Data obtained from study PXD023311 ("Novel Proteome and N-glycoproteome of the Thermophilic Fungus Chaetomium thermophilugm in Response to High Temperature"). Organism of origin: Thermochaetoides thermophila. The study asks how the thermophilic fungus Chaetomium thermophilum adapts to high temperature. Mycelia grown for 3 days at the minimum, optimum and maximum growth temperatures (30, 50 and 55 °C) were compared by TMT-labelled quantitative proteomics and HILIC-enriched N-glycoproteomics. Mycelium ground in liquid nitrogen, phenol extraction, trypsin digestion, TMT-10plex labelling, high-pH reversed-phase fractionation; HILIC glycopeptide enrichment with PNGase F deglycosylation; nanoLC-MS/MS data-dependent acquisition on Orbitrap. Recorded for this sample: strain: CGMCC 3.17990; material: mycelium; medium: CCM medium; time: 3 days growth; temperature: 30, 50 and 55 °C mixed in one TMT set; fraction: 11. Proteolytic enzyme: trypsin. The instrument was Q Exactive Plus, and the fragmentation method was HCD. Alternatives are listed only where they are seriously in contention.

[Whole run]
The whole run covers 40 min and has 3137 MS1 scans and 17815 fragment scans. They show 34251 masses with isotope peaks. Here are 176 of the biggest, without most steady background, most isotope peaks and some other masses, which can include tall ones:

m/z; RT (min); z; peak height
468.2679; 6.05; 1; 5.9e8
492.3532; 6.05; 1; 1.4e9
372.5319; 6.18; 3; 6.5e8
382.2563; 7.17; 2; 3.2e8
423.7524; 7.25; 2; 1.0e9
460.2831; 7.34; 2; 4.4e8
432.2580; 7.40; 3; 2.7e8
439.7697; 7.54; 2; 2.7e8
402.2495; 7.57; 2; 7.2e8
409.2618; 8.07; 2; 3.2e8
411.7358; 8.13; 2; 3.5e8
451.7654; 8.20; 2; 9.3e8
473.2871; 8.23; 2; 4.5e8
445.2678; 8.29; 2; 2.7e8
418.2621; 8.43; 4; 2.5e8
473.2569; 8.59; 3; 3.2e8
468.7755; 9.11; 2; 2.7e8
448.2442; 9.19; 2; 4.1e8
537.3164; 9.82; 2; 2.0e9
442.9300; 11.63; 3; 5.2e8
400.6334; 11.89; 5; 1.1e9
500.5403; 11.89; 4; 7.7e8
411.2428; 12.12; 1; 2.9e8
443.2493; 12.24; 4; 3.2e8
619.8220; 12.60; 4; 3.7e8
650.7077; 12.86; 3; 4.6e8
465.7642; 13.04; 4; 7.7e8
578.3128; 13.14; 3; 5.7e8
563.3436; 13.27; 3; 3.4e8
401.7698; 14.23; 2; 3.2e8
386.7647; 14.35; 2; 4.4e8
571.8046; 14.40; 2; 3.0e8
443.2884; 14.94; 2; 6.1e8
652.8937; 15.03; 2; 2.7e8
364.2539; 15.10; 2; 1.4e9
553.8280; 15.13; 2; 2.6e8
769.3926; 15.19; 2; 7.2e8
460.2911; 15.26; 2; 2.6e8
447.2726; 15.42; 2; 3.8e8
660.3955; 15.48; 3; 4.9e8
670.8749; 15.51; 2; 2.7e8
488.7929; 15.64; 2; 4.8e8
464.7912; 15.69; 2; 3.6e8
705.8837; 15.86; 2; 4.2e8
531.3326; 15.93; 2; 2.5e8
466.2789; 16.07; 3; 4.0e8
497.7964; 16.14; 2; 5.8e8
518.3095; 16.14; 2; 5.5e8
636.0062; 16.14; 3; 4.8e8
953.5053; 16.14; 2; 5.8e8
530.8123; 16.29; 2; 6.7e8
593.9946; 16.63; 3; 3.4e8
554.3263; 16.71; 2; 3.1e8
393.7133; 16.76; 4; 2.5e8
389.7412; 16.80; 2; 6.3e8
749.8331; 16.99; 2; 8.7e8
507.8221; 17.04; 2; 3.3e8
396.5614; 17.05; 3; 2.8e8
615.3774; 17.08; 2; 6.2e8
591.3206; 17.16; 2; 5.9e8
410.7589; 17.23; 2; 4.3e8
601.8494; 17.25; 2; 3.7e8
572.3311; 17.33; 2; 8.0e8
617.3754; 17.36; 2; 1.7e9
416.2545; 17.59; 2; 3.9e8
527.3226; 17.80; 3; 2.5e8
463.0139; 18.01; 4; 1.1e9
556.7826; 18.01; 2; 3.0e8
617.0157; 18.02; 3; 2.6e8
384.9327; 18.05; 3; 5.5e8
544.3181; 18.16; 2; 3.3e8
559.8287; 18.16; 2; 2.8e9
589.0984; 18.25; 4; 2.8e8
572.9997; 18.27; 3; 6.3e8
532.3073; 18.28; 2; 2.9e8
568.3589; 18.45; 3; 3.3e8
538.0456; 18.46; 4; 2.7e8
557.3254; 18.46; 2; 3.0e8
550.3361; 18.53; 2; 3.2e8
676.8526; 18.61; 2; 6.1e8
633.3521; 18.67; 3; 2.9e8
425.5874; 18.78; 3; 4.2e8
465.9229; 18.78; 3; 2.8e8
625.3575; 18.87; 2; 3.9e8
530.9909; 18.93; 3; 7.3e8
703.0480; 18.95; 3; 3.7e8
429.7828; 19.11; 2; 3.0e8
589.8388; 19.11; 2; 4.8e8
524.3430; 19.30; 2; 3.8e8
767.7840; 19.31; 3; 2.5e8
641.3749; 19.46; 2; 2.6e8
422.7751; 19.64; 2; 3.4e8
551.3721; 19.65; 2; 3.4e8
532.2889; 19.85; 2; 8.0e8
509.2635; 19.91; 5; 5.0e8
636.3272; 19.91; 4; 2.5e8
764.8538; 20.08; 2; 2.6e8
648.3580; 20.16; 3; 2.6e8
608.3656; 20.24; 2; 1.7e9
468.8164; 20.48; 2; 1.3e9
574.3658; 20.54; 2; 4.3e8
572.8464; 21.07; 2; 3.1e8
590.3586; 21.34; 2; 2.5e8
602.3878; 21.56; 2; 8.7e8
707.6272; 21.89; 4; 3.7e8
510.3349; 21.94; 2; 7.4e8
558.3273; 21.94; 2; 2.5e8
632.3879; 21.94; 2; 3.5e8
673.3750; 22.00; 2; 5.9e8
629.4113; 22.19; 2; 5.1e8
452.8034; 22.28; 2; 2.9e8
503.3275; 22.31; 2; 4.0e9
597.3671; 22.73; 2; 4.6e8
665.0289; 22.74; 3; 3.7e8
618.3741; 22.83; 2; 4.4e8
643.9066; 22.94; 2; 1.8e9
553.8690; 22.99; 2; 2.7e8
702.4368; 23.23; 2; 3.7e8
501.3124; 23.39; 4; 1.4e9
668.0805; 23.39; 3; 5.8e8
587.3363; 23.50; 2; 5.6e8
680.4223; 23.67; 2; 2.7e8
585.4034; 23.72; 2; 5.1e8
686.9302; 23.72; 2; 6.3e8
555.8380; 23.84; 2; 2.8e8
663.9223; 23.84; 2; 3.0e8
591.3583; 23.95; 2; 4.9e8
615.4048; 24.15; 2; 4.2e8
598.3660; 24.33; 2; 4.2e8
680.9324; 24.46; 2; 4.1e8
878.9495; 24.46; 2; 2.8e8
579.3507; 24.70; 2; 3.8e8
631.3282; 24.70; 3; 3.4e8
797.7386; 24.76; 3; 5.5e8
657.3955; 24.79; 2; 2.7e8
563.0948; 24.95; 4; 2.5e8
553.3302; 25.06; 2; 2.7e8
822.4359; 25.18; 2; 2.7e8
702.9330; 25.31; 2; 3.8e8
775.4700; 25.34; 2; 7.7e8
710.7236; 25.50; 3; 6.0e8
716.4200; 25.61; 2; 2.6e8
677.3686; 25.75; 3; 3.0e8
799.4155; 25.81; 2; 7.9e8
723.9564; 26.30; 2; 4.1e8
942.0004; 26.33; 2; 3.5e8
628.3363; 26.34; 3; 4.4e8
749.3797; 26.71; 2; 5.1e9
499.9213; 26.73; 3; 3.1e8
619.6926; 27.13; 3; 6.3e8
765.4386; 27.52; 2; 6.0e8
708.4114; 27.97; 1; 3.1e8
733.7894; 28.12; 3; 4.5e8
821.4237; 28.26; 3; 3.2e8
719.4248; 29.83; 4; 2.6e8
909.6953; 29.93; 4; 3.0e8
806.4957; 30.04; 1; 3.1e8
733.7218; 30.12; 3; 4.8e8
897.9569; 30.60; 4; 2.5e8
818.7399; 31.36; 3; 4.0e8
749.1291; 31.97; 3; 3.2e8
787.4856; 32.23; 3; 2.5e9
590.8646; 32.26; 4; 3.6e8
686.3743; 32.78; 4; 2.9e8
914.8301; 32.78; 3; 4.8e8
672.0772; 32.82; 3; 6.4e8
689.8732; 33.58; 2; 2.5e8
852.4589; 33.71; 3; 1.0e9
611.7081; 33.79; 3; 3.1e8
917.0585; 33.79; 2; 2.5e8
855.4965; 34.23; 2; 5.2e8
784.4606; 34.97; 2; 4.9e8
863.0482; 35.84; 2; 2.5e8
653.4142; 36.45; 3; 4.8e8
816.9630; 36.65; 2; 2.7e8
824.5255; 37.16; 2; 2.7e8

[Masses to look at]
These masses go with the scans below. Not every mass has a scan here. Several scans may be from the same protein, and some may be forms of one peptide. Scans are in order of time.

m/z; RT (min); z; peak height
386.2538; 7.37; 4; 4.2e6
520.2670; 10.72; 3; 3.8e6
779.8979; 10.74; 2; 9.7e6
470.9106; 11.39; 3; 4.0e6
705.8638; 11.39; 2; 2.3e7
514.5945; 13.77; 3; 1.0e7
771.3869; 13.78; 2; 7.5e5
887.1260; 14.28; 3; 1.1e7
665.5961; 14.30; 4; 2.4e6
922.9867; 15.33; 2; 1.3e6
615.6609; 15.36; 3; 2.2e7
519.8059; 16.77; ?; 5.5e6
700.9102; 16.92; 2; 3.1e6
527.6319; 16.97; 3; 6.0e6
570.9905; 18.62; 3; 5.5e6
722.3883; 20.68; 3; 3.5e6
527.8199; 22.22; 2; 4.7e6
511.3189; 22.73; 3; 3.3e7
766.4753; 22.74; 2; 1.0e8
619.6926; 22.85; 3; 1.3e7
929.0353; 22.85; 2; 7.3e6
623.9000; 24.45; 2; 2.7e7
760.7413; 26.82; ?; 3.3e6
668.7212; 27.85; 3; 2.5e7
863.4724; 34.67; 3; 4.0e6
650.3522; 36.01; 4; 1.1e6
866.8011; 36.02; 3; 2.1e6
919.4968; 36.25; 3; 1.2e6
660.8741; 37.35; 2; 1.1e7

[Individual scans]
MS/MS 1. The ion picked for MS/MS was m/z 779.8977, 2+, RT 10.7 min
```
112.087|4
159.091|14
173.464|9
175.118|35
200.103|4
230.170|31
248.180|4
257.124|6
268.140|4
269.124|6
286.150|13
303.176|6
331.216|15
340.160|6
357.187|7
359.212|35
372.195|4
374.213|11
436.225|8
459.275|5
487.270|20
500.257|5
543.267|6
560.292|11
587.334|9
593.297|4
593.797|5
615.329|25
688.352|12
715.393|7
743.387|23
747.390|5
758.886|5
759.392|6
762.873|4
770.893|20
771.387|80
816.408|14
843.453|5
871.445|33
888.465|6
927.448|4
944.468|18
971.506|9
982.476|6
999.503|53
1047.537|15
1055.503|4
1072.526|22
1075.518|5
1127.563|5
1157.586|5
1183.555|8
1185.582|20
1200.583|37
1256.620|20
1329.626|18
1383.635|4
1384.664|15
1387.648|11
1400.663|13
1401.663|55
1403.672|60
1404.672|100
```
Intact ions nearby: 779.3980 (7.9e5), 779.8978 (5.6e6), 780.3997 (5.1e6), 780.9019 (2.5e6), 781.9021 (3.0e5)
Ion assignments: y1 175.118; y2 303.176; y3 374.213; y4 560.292; y5 688.352; y6 816.408; y7 944.468; y8 1072.526; y9 1200.583; b1 359.212; b2 487.270; b3 615.329; b4 743.387; b5 871.445; b6 999.503; b7 1185.582; b8 1256.620; b9 1384.664; y2-NH3 286.150; y3-NH3 357.187; y4-NH3 543.267; y7-NH3 927.448; y8-NH3 1055.503; y9-NH3 1183.555; b6-NH3 982.476; a1 331.216; a2 459.275; a3 587.334; a4 715.393; a5 843.453; a6 971.506; a7 1157.586; precursor-H2O++ 770.893; precursor-NH3++ 771.387; internal AQ 200.103; internal QQ 257.124; immonium R-NH3 112.087; immonium W 159.091; cleaved tag 230.170
Suggested sequence: [+229.1629]-EQQQQQWAQR (near certain, 99%)
Source protein: Cation-transporting ATPase-like protein (CTHT_0032200, G0S4Z4, Chaetomium thermophilum)

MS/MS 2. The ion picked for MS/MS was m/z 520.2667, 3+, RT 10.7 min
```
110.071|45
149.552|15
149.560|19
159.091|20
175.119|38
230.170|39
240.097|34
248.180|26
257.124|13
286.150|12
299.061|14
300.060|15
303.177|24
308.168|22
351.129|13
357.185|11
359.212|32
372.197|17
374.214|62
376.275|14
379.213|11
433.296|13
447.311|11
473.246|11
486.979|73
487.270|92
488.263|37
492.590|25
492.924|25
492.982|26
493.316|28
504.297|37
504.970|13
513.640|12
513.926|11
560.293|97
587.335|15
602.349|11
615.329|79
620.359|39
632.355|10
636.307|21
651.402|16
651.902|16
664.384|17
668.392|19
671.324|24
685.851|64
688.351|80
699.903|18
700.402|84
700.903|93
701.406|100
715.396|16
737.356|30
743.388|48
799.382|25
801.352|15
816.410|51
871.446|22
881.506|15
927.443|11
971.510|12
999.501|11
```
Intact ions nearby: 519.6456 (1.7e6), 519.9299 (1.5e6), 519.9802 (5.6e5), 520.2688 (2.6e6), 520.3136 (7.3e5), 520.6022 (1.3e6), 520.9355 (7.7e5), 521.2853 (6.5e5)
The same neutral mass as scan 1, in a different charge state and at about the same time. Shared peaks include that scan's b5, b6, y1, y2, y3, y4, y5 and y6.
Ion assignments: y1 175.119; y2 303.177; y3 374.214; y4 560.293; y5 688.351; y6 816.410; b1 359.212; b2 487.270; b3 615.329; b4 743.388; b5 871.446; b6 999.501; y2-NH3 286.150; y3-NH3 357.185; y5-NH3 671.324; y6-NH3 799.382; y7-NH3 927.443; a3 587.335; a4 715.396; a6 971.510; immonium W 159.091; cleaved tag 230.170
Suggested sequence: [+229.1629]-EQQQQQWAQR (near certain, 99%)
Source protein: Cation-transporting ATPase-like protein (CTHT_0032200, G0S4Z4, Chaetomium thermophilum)

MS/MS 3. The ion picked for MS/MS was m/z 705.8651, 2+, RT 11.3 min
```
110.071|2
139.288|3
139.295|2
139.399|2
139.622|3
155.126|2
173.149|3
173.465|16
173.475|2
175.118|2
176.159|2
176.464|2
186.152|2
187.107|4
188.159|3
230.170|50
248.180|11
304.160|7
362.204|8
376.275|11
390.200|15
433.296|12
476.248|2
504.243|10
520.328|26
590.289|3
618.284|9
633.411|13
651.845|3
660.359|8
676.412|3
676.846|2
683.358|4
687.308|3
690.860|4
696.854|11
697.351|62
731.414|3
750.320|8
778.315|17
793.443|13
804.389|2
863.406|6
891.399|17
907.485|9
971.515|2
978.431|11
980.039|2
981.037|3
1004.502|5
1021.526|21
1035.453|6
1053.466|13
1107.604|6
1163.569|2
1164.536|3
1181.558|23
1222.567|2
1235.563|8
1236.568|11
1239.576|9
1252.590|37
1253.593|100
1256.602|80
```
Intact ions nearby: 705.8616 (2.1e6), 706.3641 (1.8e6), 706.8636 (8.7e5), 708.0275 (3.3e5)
Ion assignments: y1 376.275; y2 433.296; y3 520.328; y4 633.411; y5 793.443; y6 907.485; y7 1021.526; b1 390.200; b2 504.243; b3 618.284; b4 778.315; b5 891.399; b6 978.431; b7 1035.453; y7-NH3 1004.502; a1 362.204; a2 476.248; a3 590.289; a4 750.320; a5 863.406; precursor-H2O++ 696.854; precursor-NH3++ 697.351; cleaved tag 230.170
Suggested sequence: [+229.1629]-C[+57.0215]NNC[+57.0215]LSGK[+229.1629] (near certain, 99%)
Source protein: L-arabinitol 4-dehydrogenase (CTHT_0073860, G0SHY8, Chaetomium thermophilum)

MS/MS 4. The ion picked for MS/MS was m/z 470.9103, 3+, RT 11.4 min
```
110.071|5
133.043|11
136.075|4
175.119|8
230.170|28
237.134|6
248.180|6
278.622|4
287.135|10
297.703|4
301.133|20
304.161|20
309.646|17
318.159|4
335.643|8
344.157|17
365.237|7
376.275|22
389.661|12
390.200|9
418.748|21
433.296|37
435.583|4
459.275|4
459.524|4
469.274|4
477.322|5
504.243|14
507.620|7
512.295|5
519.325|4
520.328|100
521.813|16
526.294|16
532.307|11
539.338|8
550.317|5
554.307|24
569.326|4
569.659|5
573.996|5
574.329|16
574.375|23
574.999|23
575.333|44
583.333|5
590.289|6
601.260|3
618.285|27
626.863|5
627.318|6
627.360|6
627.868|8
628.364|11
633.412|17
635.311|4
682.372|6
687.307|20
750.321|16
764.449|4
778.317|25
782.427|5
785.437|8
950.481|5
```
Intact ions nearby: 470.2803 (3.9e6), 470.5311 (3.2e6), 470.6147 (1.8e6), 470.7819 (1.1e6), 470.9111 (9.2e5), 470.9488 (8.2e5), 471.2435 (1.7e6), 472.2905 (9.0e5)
Same neutral mass as scan 3, at another charge and at about the same time. Shared peaks include scan 3's b1, b2, b3, b4, y1, y2, y3 and y4.
Ion assignments: y1 376.275; y2 433.296; y3 520.328; y4 633.412; b1 390.200; b2 504.243; b3 618.285; b4 778.317; b3-NH3 601.260; a3 590.289; a4 750.321; immonium C(cam) 133.043; cleaved tag 230.170
Suggested sequence: [+229.1629]-C[+57.0215]NNC[+57.0215]LSGK[+229.1629] (near certain, 99%)
Source protein: L-arabinitol 4-dehydrogenase (CTHT_0073860, G0SHY8, Chaetomium thermophilum)

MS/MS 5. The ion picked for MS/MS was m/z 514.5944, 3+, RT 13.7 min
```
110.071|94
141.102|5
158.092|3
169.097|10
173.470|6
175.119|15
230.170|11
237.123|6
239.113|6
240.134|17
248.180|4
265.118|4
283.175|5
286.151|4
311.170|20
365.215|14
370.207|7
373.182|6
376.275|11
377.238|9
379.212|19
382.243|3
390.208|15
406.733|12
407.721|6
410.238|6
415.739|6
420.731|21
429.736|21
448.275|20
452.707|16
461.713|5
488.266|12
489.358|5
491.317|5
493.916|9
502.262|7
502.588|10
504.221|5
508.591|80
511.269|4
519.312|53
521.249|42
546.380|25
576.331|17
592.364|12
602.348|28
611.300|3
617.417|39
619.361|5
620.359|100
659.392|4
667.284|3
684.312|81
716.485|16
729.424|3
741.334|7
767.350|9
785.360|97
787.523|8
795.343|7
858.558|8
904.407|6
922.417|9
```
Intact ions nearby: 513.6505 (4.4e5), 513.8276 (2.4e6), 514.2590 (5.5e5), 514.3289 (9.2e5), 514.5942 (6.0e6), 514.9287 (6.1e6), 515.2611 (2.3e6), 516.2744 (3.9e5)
Ion assignments: y1 175.119; y3 390.208; y4 521.249; y5 684.312; y6 785.360; y7 922.417; y7++ 461.713; b1 377.238; b2 448.275; b3 519.312; b4 620.359; b5++ 379.212; b6++ 429.736; b7++ 511.269; y1-NH3 158.092; y2-NH3 286.151; y3-NH3 373.182; y4-NH3 504.221; y5-NH3 667.284; y6-H2O 767.350; y7-H2O 904.407; y7-H2O++ 452.707; b4-H2O 602.348; b5-H2O++ 370.207; b6-H2O++ 420.731; b7-H2O++ 502.262; b9-H2O++ 611.300; a3 491.317; a4 592.364; precursor-H2O+++ 508.591; internal TY-CO 237.123; internal TH 239.113; internal TY 265.118; immonium H 110.071; cleaved tag 230.170
Suggested sequence: [+229.1629]-FAATHTYMSQR (near certain, 99%)
Source protein: L-arabinitol 4-dehydrogenase (CTHT_0073860, G0SHY8, Chaetomium thermophilum)

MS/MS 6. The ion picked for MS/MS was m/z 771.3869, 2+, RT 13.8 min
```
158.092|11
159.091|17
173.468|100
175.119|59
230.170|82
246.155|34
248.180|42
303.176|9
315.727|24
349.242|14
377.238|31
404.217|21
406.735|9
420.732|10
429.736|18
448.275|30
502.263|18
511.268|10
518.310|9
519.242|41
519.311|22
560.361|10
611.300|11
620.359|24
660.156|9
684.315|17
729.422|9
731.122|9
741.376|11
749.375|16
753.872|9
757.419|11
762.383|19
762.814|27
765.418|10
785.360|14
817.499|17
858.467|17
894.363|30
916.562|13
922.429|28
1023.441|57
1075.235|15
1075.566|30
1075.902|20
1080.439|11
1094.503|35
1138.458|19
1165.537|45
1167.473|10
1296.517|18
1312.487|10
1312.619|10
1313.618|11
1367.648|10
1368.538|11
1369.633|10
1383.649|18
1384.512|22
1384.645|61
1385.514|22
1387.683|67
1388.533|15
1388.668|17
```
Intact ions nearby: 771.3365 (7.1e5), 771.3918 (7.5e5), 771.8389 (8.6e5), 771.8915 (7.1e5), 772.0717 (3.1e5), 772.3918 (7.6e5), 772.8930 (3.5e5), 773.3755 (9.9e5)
Same neutral mass as scan 5, in a different charge state and at about the same time. Shared peaks include scan 5's b2, b3, b4, b6++, b7++, y1, y5 and y6.
Ion assignments: y1 175.119; y2 303.176; y5 684.315; y6 785.360; y9 1094.503; y10 1165.537; b1 377.238; b2 448.275; b3 519.311; b4 620.359; b5 757.419; b6 858.467; b6++ 429.736; b7++ 511.268; b10 1367.648; y1-NH3 158.092; b6-H2O++ 420.732; b7-H2O++ 502.263; b9-H2O++ 611.300; a1 349.242; a5 729.422; precursor-H2O++ 762.383; cleaved tag 230.170
Suggested sequence: [+229.1629]-FAATHTYMSQR (near certain, 99%)
Source protein: L-arabinitol 4-dehydrogenase (CTHT_0073860, G0SHY8, Chaetomium thermophilum)

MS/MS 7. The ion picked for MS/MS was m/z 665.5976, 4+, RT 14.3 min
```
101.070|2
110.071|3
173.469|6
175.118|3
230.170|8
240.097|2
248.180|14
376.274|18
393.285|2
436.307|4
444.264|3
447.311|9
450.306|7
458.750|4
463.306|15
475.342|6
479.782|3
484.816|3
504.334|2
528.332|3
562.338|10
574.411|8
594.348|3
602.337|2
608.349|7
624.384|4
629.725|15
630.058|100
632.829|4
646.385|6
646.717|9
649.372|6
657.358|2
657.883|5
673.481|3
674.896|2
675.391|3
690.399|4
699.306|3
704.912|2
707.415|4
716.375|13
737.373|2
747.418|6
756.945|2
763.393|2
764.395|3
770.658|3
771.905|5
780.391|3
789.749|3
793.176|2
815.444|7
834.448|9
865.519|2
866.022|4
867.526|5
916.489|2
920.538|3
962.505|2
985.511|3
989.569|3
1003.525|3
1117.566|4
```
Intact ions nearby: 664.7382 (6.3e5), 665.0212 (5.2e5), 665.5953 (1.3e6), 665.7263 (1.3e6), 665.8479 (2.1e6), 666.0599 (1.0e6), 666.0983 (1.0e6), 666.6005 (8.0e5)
Ion assignments: y1 376.274; y2 447.311; y3 562.338; y4 690.399; y5 747.418; y6 834.448; y7 962.505; y13++ 771.905; b2 444.264; b4 602.337; b5 716.375; b6 815.444; b7 916.489; b8 1003.525; b9 1117.566; y13-NH3++ 763.393; b8-H2O 985.511; immonium Q 101.070; cleaved tag 230.170
Suggested sequence: [+229.1629]-VN[+0.9840]GTNVTSNPAGVQQQSGQDAK[+229.1629] (very likely, 95%)
Source protein: Cation-transporting ATPase-like protein (CTHT_0032200, G0S4Z4, Chaetomium thermophilum)

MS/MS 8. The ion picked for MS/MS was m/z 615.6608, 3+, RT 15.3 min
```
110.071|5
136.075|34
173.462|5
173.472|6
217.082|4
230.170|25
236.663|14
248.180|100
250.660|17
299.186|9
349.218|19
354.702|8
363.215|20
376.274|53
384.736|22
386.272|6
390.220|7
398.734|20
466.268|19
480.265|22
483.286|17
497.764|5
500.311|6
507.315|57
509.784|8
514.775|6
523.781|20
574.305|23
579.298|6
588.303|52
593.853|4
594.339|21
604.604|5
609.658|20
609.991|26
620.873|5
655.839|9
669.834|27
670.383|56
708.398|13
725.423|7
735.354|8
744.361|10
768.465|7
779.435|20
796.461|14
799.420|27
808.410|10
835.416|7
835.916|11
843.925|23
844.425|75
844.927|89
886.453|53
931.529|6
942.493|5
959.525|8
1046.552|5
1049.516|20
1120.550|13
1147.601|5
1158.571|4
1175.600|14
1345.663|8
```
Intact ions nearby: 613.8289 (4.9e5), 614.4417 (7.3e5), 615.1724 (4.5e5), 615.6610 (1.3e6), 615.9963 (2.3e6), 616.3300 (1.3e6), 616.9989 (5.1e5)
Ion assignments: y1 376.274; y2 507.315; y3 670.383; y4 799.420; y5 886.453; y6 1049.516; y7 1120.550; y9 1345.663; b1 386.272; b2 500.311; b2++ 250.660; b3++ 299.186; b4 725.423; b4++ 363.215; b5 796.461; b5++ 398.734; b6 959.525; b6++ 480.265; b7 1046.552; b7++ 523.781; b8 1175.600; b8++ 588.303; b9++ 669.834; b10++ 735.354; b2-NH3 483.286; b4-NH3 708.398; b4-NH3++ 354.702; b5-NH3 779.435; b5-NH3++ 390.220; b6-NH3 942.493; b7-H2O++ 514.775; b8-NH3 1158.571; b8-H2O++ 579.298; a5 768.465; a6 931.529; a8 1147.601; precursor-H2O+++ 609.658; precursor-NH3+++ 609.991; internal SE 217.082; immonium Y 136.075; cleaved tag 230.170
Suggested sequence: [+229.1629]-RNPQAYSEYMK[+229.1629] (near certain, 99%)
Source protein: Nudix hydrolase domain-containing protein (CTHT_0033940, G0S626, Chaetomium thermophilum)

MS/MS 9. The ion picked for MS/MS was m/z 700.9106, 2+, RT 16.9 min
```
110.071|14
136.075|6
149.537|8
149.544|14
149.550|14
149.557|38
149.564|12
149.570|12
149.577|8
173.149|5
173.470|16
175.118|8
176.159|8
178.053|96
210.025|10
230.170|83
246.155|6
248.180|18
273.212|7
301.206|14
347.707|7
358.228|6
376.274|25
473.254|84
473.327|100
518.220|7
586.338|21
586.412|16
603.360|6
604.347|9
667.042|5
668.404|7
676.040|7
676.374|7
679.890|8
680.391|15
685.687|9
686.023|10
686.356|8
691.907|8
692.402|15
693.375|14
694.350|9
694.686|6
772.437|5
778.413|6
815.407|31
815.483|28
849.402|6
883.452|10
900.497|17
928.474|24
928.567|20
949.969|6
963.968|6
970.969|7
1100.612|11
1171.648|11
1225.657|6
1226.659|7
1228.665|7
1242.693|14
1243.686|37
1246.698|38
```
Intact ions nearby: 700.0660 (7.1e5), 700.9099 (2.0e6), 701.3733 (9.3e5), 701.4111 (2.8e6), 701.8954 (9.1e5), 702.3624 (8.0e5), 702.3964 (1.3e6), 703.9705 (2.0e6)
Ion assignments: y1 376.274; y2 473.327; y3 586.412; y5 815.483; y6 928.567; y8 1100.612; b1 301.206; b2 358.228; b3 473.254; b4 586.338; b6 815.407; a1 273.212; precursor-H2O++ 691.907; precursor-NH3++ 692.402; cleaved tag 230.170
Suggested sequence: [+229.1629]-AGDINN[+0.9840]LPK[+229.1629] (likely, 80%); or [+229.1629]-AGDIN[+0.9840]NLPK[+229.1629] (long shot, 15%)
Source protein: E3 ubiquitin-protein ligase RSP5 (RSP5, G0S9J5, Chaetomium thermophilum)

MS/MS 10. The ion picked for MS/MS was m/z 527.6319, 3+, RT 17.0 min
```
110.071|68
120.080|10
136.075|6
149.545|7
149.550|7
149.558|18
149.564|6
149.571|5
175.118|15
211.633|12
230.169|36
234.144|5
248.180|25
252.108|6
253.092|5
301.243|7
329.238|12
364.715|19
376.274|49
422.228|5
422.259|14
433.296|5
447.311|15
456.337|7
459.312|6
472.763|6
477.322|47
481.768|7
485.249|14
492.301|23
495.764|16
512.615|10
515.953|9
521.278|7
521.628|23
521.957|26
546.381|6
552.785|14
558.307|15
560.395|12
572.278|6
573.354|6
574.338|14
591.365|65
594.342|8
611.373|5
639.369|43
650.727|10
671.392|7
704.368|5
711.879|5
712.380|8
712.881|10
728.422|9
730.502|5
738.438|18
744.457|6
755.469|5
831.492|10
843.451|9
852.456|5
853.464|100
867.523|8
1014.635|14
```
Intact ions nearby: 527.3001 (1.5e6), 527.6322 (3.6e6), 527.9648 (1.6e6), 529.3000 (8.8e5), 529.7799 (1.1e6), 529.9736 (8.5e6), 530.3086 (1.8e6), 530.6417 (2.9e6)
Ion assignments: y1 376.274; y2 477.322; y3 591.365; y4 728.422; y4++ 364.715; y5 843.451; y5++ 422.228; b1 329.238; b2 492.301; b3 639.369; b4 738.438; b5 853.464; b6++ 495.764; b7++ 552.785; y2-H2O 459.312; y3-H2O 573.354; y3-NH3 574.338; a1 301.243; a3 611.373; precursor-H2O+++ 521.628; precursor-NH3+++ 521.957; internal HN 252.108; internal DH 253.092; immonium H 110.071; immonium F 120.080; immonium Y 136.075; cleaved tag 230.169
Suggested sequence: [+229.1629]-VYFVDHNTK[+229.1629] (near certain, 99%)
Source protein: E3 ubiquitin-protein ligase RSP5 (RSP5, G0S9J5, Chaetomium thermophilum)

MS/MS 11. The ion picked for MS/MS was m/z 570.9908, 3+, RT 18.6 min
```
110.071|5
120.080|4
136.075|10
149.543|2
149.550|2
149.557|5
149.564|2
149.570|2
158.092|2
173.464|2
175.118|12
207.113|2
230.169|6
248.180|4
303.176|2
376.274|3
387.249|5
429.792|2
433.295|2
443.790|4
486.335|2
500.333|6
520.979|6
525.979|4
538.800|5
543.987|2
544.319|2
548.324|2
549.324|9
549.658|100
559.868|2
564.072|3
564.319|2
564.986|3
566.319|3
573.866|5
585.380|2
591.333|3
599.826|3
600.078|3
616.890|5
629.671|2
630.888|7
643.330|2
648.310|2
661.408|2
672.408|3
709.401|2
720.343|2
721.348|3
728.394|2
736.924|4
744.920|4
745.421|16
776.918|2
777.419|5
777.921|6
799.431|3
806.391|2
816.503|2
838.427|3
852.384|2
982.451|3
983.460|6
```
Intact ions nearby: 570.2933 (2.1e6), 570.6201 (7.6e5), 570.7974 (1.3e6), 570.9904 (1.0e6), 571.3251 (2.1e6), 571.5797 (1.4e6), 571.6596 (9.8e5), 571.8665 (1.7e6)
Ion assignments: y1 175.118; b3++ 387.249; b4++ 443.790; b5++ 500.333; b6++ 573.866; b7++ 630.888; y1-NH3 158.092; y5-CH4SO 648.310; precursor-CH4SO+++ 549.658; precursor-H2O+++ 564.986; immonium F 120.080; cleaved tag 230.169
Suggested sequence: [+229.1629]-K[+229.1629]GELLFNM[+15.9949]ER (very likely, 90%)
Source protein: Nudix hydrolase domain-containing protein (CTHT_0033940, G0S626, Chaetomium thermophilum)

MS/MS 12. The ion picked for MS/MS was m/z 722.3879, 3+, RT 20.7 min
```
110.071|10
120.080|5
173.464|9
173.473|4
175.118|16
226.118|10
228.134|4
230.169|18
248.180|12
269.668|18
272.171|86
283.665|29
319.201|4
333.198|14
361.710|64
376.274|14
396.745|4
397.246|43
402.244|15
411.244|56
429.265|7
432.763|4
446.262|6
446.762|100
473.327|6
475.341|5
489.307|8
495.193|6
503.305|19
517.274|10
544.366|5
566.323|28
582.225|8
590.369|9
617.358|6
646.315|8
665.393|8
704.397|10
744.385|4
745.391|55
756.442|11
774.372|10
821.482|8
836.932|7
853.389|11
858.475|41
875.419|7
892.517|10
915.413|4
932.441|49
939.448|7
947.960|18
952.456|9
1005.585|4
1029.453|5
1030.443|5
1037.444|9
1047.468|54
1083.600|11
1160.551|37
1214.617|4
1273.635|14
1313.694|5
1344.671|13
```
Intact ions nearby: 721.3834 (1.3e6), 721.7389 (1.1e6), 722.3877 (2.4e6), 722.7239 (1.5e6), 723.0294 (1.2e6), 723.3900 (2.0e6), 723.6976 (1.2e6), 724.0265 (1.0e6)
Ion assignments: y1 175.118; y3 402.244; y4 517.274; y5 646.315; y6 774.372; y7 875.419; y8 932.441; y9 1047.468; y10 1160.551; y11 1273.635; y12 1344.671; b2 429.265; b3 566.323; b3++ 283.665; b4 665.393; b4++ 333.198; b5++ 361.710; b6 821.482; b6++ 411.244; b7 892.517; b7++ 446.762; b8++ 503.305; b10++ 617.358; y8-NH3 915.413; y9-H2O 1029.453; y9-NH3 1030.443; b5-H2O 704.397; internal LN 228.134; immonium H 110.071; cleaved tag 230.169
Suggested sequence: [+229.1629]-QAHVGVALLN[+0.9840]GTQEDLNR (near certain, 99%)
Source protein: Cation-transporting ATPase-like protein (CTHT_0032200, G0S4Z4, Chaetomium thermophilum)

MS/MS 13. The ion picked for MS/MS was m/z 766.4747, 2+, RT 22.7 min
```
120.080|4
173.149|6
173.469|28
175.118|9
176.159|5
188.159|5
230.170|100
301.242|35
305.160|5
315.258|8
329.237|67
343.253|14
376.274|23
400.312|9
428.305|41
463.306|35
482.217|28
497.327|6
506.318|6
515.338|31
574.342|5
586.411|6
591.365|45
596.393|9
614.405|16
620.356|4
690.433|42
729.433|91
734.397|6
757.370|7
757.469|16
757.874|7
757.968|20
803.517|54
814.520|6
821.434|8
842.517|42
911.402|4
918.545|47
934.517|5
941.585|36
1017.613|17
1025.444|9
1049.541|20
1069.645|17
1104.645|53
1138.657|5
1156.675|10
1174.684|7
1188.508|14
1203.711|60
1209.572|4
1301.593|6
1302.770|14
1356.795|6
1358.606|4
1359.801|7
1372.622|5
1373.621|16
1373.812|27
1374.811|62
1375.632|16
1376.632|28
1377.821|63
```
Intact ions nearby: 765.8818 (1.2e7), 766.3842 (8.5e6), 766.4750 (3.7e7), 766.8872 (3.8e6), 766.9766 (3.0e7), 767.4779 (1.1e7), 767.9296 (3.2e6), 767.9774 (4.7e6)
Ion assignments: y1 376.274; y2 463.306; y3 591.365; y4 690.433; y5 803.517; y6 918.545; y7 1017.613; y8 1104.645; y9 1203.711; b1 329.237; b2 428.305; b3 515.338; b4 614.405; b5 729.433; b6 842.517; b7 941.585; b8 1069.645; b9 1156.675; y3-NH3 574.342; b3-H2O 497.327; b4-H2O 596.393; b9-H2O 1138.657; a1 301.242; a2 400.312; a4 586.411; a6 814.520; precursor-H2O++ 757.469; precursor-NH3++ 757.968; cleaved tag 230.170
Suggested sequence: [+229.1629]-VVSVDIVQSK[+229.1629] (near certain, 99%)
Source protein: L-arabinitol 4-dehydrogenase (CTHT_0073860, G0SHY8, Chaetomium thermophilum)
Probable second peptide in the scan: [+229.1629]-LYNNSIDC[+57.0215]FR, charge 2, m/z 765.88; its peaks: y1 175.118; y3 482.217; b2 506.318; b3 620.356; b4 734.397; b5 821.434; y7 911.402; b6 934.517; y8 1025.444; b7 1049.541; y9 1188.508; b8 1209.572

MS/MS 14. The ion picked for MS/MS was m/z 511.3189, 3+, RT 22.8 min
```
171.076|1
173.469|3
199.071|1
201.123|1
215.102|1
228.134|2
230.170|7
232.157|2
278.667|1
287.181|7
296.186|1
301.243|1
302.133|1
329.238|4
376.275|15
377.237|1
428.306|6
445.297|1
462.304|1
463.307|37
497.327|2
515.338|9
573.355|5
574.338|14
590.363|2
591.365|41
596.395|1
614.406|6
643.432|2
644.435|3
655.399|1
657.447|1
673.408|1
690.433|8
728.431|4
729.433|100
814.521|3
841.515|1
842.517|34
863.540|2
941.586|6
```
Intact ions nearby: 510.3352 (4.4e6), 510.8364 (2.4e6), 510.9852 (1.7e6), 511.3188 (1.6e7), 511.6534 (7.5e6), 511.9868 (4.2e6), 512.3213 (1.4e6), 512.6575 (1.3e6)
The same neutral mass as scan 13, in a different charge state and at about the same time. Recurring here: that scan's b4, b5, b6, b7, y1, y2, y3 and y4.
Ion assignments: y1 376.275; y2 463.307; y2++ 232.157; y3 591.365; y3++ 296.186; y4 690.433; b1 329.238; b2 428.306; b3 515.338; b4 614.406; b5 729.433; b6 842.517; b7 941.586; y2-H2O 445.297; y3-H2O 573.355; y3-NH3 574.338; y3-H2O++ 287.181; y4-NH3 673.408; b3-H2O 497.327; b4-H2O 596.395; a1 301.243; a6 814.521; internal VD 215.102; internal VQ 228.134; internal SVD 302.133; cleaved tag 230.170
Suggested sequence: [+229.1629]-VVSVDIVQSK[+229.1629] (near certain, 99%)
Source protein: L-arabinitol 4-dehydrogenase (CTHT_0073860, G0SHY8, Chaetomium thermophilum)

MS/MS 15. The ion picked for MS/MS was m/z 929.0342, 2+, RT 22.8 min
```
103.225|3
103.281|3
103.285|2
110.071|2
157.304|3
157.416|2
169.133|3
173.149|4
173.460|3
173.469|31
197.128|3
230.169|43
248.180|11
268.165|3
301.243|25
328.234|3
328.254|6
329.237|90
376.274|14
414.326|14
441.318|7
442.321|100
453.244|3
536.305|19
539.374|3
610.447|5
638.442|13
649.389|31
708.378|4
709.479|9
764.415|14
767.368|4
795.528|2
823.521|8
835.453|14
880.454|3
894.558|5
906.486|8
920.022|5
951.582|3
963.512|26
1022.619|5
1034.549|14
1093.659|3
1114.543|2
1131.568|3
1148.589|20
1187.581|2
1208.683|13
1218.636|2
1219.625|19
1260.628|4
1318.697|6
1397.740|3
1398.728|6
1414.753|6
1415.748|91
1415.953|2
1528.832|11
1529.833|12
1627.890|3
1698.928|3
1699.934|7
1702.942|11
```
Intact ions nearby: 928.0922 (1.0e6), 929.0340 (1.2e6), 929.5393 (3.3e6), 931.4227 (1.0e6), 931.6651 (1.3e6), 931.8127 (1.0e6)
Ion assignments: y1 376.274; y2 536.305; y3 649.389; y4 764.415; y5 835.453; y6 906.486; y7 963.512; y8 1034.549; y9 1148.589; y10 1219.625; y11 1318.697; y12 1415.748; y12++ 708.378; y13 1528.832; b1 329.237; b2 442.321; b3 539.374; b4 638.442; b5 709.479; b6 823.521; b7 894.558; b8 951.582; b9 1022.619; b10 1093.659; b11 1208.683; y9-NH3 1131.568; y12-H2O 1397.740; y12-NH3 1398.728; a1 301.243; a2 414.326; a4 610.447; a6 795.528; precursor-H2O++ 920.022; internal PV-CO 169.133; internal PV 197.128; internal PVA 268.165; internal PVANA 453.244; cleaved tag 230.169; y13 iso1 1529.833
Suggested sequence: [+229.1629]-VIPVANAGAADIC[+57.0215]K[+229.1629] (near certain, 99%)
Source protein: Cation-transporting ATPase-like protein (CTHT_0032200, G0S4Z4, Chaetomium thermophilum)

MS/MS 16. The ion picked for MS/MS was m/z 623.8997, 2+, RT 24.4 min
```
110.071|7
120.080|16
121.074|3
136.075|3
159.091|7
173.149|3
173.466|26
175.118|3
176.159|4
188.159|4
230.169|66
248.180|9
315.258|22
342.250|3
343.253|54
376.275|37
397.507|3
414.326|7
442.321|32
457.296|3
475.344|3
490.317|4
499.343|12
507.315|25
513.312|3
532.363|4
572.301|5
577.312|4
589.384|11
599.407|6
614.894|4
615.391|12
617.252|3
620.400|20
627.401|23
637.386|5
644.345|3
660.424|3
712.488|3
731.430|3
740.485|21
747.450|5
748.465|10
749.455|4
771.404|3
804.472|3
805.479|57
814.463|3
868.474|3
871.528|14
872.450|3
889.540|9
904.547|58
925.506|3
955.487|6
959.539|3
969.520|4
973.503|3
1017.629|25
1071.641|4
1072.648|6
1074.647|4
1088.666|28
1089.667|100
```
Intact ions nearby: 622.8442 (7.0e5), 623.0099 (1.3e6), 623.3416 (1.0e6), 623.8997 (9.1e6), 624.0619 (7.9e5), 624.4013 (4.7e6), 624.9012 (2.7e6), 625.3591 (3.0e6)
Ion assignments: y1 376.275; y2 507.315; y3 620.400; y5 805.479; y6 904.547; b1 343.253; b2 442.321; b3 499.343; b4 627.401; b5 740.485; b6 871.528; y4-NH3 731.430; a1 315.258; a2 414.326; a4 599.407; a5 712.488; precursor-H2O++ 614.894; precursor-NH3++ 615.391; cleaved tag 230.169
Suggested sequence: [+229.1629]-LVGQLMK[+229.1629] (near certain, 99%)
Source protein: Nudix hydrolase domain-containing protein (CTHT_0033940, G0S626, Chaetomium thermophilum)

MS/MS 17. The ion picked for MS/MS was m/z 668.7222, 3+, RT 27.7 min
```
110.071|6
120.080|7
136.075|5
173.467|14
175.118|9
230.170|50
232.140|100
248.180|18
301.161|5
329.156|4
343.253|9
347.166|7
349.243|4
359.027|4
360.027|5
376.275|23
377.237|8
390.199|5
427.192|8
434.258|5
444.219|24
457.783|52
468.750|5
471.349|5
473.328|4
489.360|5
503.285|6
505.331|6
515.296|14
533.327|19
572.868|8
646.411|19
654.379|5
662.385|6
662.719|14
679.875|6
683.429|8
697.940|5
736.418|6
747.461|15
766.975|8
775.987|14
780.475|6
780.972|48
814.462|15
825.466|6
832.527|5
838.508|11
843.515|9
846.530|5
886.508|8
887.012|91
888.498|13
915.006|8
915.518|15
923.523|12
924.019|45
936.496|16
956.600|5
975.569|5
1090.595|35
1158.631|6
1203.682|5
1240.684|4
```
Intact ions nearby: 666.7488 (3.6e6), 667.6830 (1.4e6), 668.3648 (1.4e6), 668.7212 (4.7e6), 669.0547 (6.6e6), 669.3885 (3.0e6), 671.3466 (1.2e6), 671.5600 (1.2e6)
Ion assignments: y1 175.118; y2 232.140; y3 347.166; y4 444.219; y6++ 457.783; y7++ 515.296; y8 1158.631; y10++ 679.875; y11++ 736.418; y13++ 814.462; b1 377.237; b2 434.258; b3 533.327; b4 646.411; b5 747.461; b6 846.530; b7 975.569; b8 1090.595; b9 1203.682; b10++ 780.972; b12++ 887.012; b13++ 915.518; y3-H2O 329.156; y4-NH3 427.192; a1 349.243; a3 505.331; precursor-H2O+++ 662.719; internal LK[+229.1629] 471.349; internal DLK[+229.1629]P 683.429; immonium F 120.080; cleaved tag 230.170
Suggested sequence: [+229.1629]-FGVITVEDLK[+229.1629]PN[+0.9840]GR (near certain, 99%)
Source protein: E3 ubiquitin-protein ligase RSP5 (RSP5, G0S9J5, Chaetomium thermophilum)

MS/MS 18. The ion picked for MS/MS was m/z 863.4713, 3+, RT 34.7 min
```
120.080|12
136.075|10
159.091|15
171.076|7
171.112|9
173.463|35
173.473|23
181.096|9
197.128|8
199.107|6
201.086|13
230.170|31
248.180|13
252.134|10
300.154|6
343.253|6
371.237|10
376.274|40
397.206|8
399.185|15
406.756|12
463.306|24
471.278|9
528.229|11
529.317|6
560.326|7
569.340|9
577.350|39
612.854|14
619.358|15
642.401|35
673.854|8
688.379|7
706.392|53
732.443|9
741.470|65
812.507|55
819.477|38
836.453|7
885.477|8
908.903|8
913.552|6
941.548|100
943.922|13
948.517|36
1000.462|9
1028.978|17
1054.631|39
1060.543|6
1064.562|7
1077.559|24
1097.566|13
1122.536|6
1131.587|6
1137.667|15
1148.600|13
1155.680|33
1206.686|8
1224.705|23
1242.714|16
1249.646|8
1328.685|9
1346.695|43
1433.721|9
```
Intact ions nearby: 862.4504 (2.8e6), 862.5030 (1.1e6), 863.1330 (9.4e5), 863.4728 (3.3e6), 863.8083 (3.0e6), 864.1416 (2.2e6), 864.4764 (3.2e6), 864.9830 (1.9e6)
Ion assignments: y1 376.274; y2 463.306; y3 577.350; y4 706.392; y5 819.477; y6 948.517; y7 1077.559; y8 1148.600; y9 1249.646; y10 1346.695; y10++ 673.854; y11 1433.721; b1 343.253; b3 529.317; b4 642.401; b5 741.470; b6 812.507; b7 941.548; b8 1054.631; b9 1155.680; b10 1242.714; y3-NH3 560.326; y4-H2O 688.379; y7-NH3 1060.543; y10-H2O 1328.685; b9-H2O 1137.667; b10-H2O 1224.705; a7 913.552; internal GL 171.112; internal PT-H2O 181.096; internal PT 199.107; internal AE 201.086; internal EGL 300.154; internal PTAE 399.185; internal PTAEE 528.229; cleaved tag 230.170
Suggested sequence: [+229.1629]-IEGLVAELTSPTAEELENSK[+229.1629] (near certain, 99%)
Source protein: III C-methyltransferase-like protein (CTHT_0001170, G0RZ00, Chaetomium thermophilum)

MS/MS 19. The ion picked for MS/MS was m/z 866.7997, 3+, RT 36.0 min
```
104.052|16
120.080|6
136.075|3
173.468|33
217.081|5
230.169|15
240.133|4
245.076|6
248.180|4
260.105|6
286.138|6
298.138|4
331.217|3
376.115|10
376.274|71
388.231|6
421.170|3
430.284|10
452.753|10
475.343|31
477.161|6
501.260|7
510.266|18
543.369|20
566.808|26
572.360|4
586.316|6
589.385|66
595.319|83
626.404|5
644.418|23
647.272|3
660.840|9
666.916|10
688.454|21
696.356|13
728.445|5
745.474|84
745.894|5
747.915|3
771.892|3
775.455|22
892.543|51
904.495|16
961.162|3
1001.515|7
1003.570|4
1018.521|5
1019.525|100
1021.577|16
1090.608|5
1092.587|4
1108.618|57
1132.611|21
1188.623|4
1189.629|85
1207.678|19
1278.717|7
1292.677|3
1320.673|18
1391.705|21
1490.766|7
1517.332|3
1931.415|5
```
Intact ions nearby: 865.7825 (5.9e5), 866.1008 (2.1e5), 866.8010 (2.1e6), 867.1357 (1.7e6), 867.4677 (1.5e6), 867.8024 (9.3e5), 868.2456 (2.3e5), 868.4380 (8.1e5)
Ion assignments: y1 376.274; y2 475.343; y3 589.385; y4 688.454; y5 745.474; y6 892.543; y7 1021.577; y8 1108.618; y9 1207.678; y10 1278.717; b1 331.217; b2 430.284; b3 543.369; b4 644.418; b5 775.455; b6 904.495; b7 1019.525; b8 1132.611; b9 1189.629; b10 1320.673; b11 1391.705; b12 1490.766; y3-NH3 572.360; y5-NH3 728.445; y7-H2O 1003.570; y8-H2O 1090.608; b4-H2O 626.404; b7-H2O 1001.515; a10 1292.677; internal SE 217.081; internal ED 245.076; internal GMA 260.105; internal DLG 286.138; internal MED 376.115; internal SEFG 421.170; internal TMED 477.161; immonium M 104.052; immonium F 120.080; cleaved tag 230.169
Suggested sequence: [+229.1629]-TVLTMEDLGMAVSEFGVNVK[+229.1629] (near certain, 99%)
Source protein: Transcription initiation factor TFIID subunit 10 (CTHT_0007610, G0RYR4, Chaetomium thermophilum)

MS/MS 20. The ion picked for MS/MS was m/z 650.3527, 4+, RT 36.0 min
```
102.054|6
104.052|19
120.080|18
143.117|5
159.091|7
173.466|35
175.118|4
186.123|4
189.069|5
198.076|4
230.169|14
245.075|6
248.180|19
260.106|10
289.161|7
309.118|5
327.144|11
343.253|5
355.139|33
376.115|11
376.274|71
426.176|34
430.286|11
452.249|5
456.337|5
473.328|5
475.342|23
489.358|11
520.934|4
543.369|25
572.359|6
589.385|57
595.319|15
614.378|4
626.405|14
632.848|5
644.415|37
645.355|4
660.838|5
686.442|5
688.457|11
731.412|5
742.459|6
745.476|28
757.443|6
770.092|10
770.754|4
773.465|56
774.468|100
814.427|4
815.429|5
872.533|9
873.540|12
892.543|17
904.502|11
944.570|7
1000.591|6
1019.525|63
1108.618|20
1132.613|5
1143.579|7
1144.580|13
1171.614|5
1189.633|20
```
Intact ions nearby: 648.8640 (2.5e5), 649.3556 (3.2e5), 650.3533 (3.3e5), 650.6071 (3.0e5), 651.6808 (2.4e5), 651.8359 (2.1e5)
Same neutral mass as scan 19, at another charge and at about the same time. The peaks in common include scan 19's b9, y1, y2, y3, y4, y5, y6 and y8.
Ion assignments: y1 376.274; y2 475.342; y3 589.385; y4 688.457; y5 745.476; y6 892.543; y8 1108.618; b2 430.286; b3 543.369; b4 644.415; b6 904.502; b7 1019.525; b8 1132.613; b9 1189.633; y3-NH3 572.359; b4-H2O 626.405; b5-H2O 757.443; b9-H2O 1171.614; internal GM 189.069; internal ED 245.075; internal GMA 260.106; internal MED 376.115; immonium E 102.054; immonium M 104.052; immonium F 120.080; cleaved tag 230.169
Suggested sequence: [+229.1629]-TVLTMEDLGMAVSEFGVNVK[+229.1629] (near certain, 99%)
Source protein: Transcription initiation factor TFIID subunit 10 (CTHT_0007610, G0RYR4, Chaetomium thermophilum)

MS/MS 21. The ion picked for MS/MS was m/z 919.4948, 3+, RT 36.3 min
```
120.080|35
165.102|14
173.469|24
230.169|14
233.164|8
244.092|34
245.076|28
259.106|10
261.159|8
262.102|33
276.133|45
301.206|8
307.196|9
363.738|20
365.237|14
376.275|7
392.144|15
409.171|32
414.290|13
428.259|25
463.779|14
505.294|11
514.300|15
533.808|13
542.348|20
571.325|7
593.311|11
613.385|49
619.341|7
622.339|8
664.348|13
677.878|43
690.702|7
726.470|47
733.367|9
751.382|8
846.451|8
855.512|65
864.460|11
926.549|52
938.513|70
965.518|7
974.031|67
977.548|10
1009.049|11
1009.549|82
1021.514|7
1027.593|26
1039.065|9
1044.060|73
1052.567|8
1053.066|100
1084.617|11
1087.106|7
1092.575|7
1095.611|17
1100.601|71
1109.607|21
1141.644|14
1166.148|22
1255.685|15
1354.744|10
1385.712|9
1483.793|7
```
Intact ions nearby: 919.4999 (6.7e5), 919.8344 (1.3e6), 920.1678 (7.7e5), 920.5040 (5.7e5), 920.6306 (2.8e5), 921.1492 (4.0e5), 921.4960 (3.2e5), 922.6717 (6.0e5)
Ion assignments: no assignments
Suggested sequence: no reliable match

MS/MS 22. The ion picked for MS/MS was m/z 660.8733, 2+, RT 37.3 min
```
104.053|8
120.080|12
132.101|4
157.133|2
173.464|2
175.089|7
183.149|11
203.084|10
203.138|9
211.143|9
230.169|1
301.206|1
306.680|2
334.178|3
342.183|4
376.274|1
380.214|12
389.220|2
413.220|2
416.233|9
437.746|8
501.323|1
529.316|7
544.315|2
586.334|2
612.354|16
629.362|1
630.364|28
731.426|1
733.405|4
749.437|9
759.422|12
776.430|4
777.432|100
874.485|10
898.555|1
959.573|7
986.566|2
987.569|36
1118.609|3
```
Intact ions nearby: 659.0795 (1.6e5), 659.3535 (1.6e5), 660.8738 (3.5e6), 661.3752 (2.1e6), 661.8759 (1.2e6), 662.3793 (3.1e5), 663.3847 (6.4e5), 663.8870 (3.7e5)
Ion assignments: y1 132.101; y2 203.138; y3 334.178; y5 544.315; b1 301.206; b2 416.233; b3 529.316; b4 630.364; b5 777.432; b6 874.485; b7 987.569; b8 1118.609; b4-H2O 612.354; b5-H2O 759.422; a3 501.323; a5 749.437; a7 959.573; internal MA-CO 175.089; internal PI-CO 183.149; internal MA 203.084; internal PI 211.143; internal PIM 342.183; internal PIMA 413.220; immonium M 104.053; immonium F 120.080; cleaved tag 230.169
Suggested sequence: [+229.1629]-ADITFPIMAL (near certain, 99%)
Source protein: L-arabinitol 4-dehydrogenase (CTHT_0073860, G0SHY8, Chaetomium thermophilum)

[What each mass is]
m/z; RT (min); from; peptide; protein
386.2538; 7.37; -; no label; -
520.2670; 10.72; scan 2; [+229.1629]-EQQQQQWAQR; Cation-transporting ATPase-like protein (G0S4Z4)
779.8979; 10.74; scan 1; [+229.1629]-EQQQQQWAQR; Cation-transporting ATPase-like protein (G0S4Z4)
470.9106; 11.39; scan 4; [+229.1629]-C[+57.0215]NNC[+57.0215]LSGK[+229.1629]; L-arabinitol 4-dehydrogenase (G0SHY8)
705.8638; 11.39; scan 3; [+229.1629]-C[+57.0215]NNC[+57.0215]LSGK[+229.1629]; L-arabinitol 4-dehydrogenase (G0SHY8)
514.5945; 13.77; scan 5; [+229.1629]-FAATHTYMSQR; L-arabinitol 4-dehydrogenase (G0SHY8)
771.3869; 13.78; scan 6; [+229.1629]-FAATHTYMSQR; L-arabinitol 4-dehydrogenase (G0SHY8)
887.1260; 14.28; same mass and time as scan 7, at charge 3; [+229.1629]-VN[+0.9840]GTNVTSNPAGVQQQSGQDAK[+229.1629]; Cation-transporting ATPase-like protein (G0S4Z4)
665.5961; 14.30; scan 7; [+229.1629]-VN[+0.9840]GTNVTSNPAGVQQQSGQDAK[+229.1629]; Cation-transporting ATPase-like protein (G0S4Z4)
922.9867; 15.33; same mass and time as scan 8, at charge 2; [+229.1629]-RNPQAYSEYMK[+229.1629]; Nudix hydrolase domain-containing protein (G0S626)
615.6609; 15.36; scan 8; [+229.1629]-RNPQAYSEYMK[+229.1629]; Nudix hydrolase domain-containing protein (G0S626)
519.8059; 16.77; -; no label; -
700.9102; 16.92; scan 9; [+229.1629]-AGDINN[+0.9840]LPK[+229.1629] (site uncertain); RSP5
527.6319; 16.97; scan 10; [+229.1629]-VYFVDHNTK[+229.1629]; RSP5
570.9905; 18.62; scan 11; [+229.1629]-K[+229.1629]GELLFNM[+15.9949]ER; Nudix hydrolase domain-containing protein (G0S626)
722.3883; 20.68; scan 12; [+229.1629]-QAHVGVALLN[+0.9840]GTQEDLNR; Cation-transporting ATPase-like protein (G0S4Z4)
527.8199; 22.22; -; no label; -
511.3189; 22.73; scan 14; [+229.1629]-VVSVDIVQSK[+229.1629]; L-arabinitol 4-dehydrogenase (G0SHY8)
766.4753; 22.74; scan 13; [+229.1629]-VVSVDIVQSK[+229.1629]; L-arabinitol 4-dehydrogenase (G0SHY8)
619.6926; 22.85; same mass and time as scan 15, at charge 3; [+229.1629]-VIPVANAGAADIC[+57.0215]K[+229.1629]; Cation-transporting ATPase-like protein (G0S4Z4)
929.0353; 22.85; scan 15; [+229.1629]-VIPVANAGAADIC[+57.0215]K[+229.1629]; Cation-transporting ATPase-like protein (G0S4Z4)
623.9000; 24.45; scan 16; [+229.1629]-LVGQLMK[+229.1629]; Nudix hydrolase domain-containing protein (G0S626)
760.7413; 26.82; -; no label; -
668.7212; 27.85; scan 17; [+229.1629]-FGVITVEDLK[+229.1629]PN[+0.9840]GR; RSP5
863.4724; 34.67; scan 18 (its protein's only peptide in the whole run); [+229.1629]-IEGLVAELTSPTAEELENSK[+229.1629]; III C-methyltransferase-like protein (G0RZ00) (rests on one peptide)
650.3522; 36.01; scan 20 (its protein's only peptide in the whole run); [+229.1629]-TVLTMEDLGMAVSEFGVNVK[+229.1629]; Transcription initiation factor TFIID subunit 10 (G0RYR4) (rests on one peptide)
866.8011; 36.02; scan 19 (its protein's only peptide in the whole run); [+229.1629]-TVLTMEDLGMAVSEFGVNVK[+229.1629]; Transcription initiation factor TFIID subunit 10 (G0RYR4) (rests on one peptide)
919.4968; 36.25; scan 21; no label; -
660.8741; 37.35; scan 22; [+229.1629]-ADITFPIMAL; L-arabinitol 4-dehydrogenase (G0SHY8)

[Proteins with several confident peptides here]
- Scans 1, 2, 7, 12 and 15: 4 peptides of Cation-transporting ATPase-like protein (CTHT_0032200, G0S4Z4, Chaetomium thermophilum). These scans cover residues 101-114, 869-886, 955-976 and 1318-1327 of its 1328 residues.
- Scans 3, 4, 5, 6, 13, 14 and 22: 4 peptides of L-arabinitol 4-dehydrogenase (CTHT_0073860, G0SHY8, Chaetomium thermophilum). These scans cover residues 102-109, 199-208, 215-225 and 279-288 of its 383 residues.
- Scans 8, 11 and 16: 3 peptides of Nudix hydrolase domain-containing protein (CTHT_0033940, G0S626, Chaetomium thermophilum). These scans cover residues 22-32, 94-100 and 125-134 of its 349 residues.
- Scans 9, 10 and 17: 3 peptides of E3 ubiquitin-protein ligase RSP5 (RSP5, G0S9J5, Chaetomium thermophilum). These scans cover residues 413-421, 629-642 and 776-784 of its 820 residues.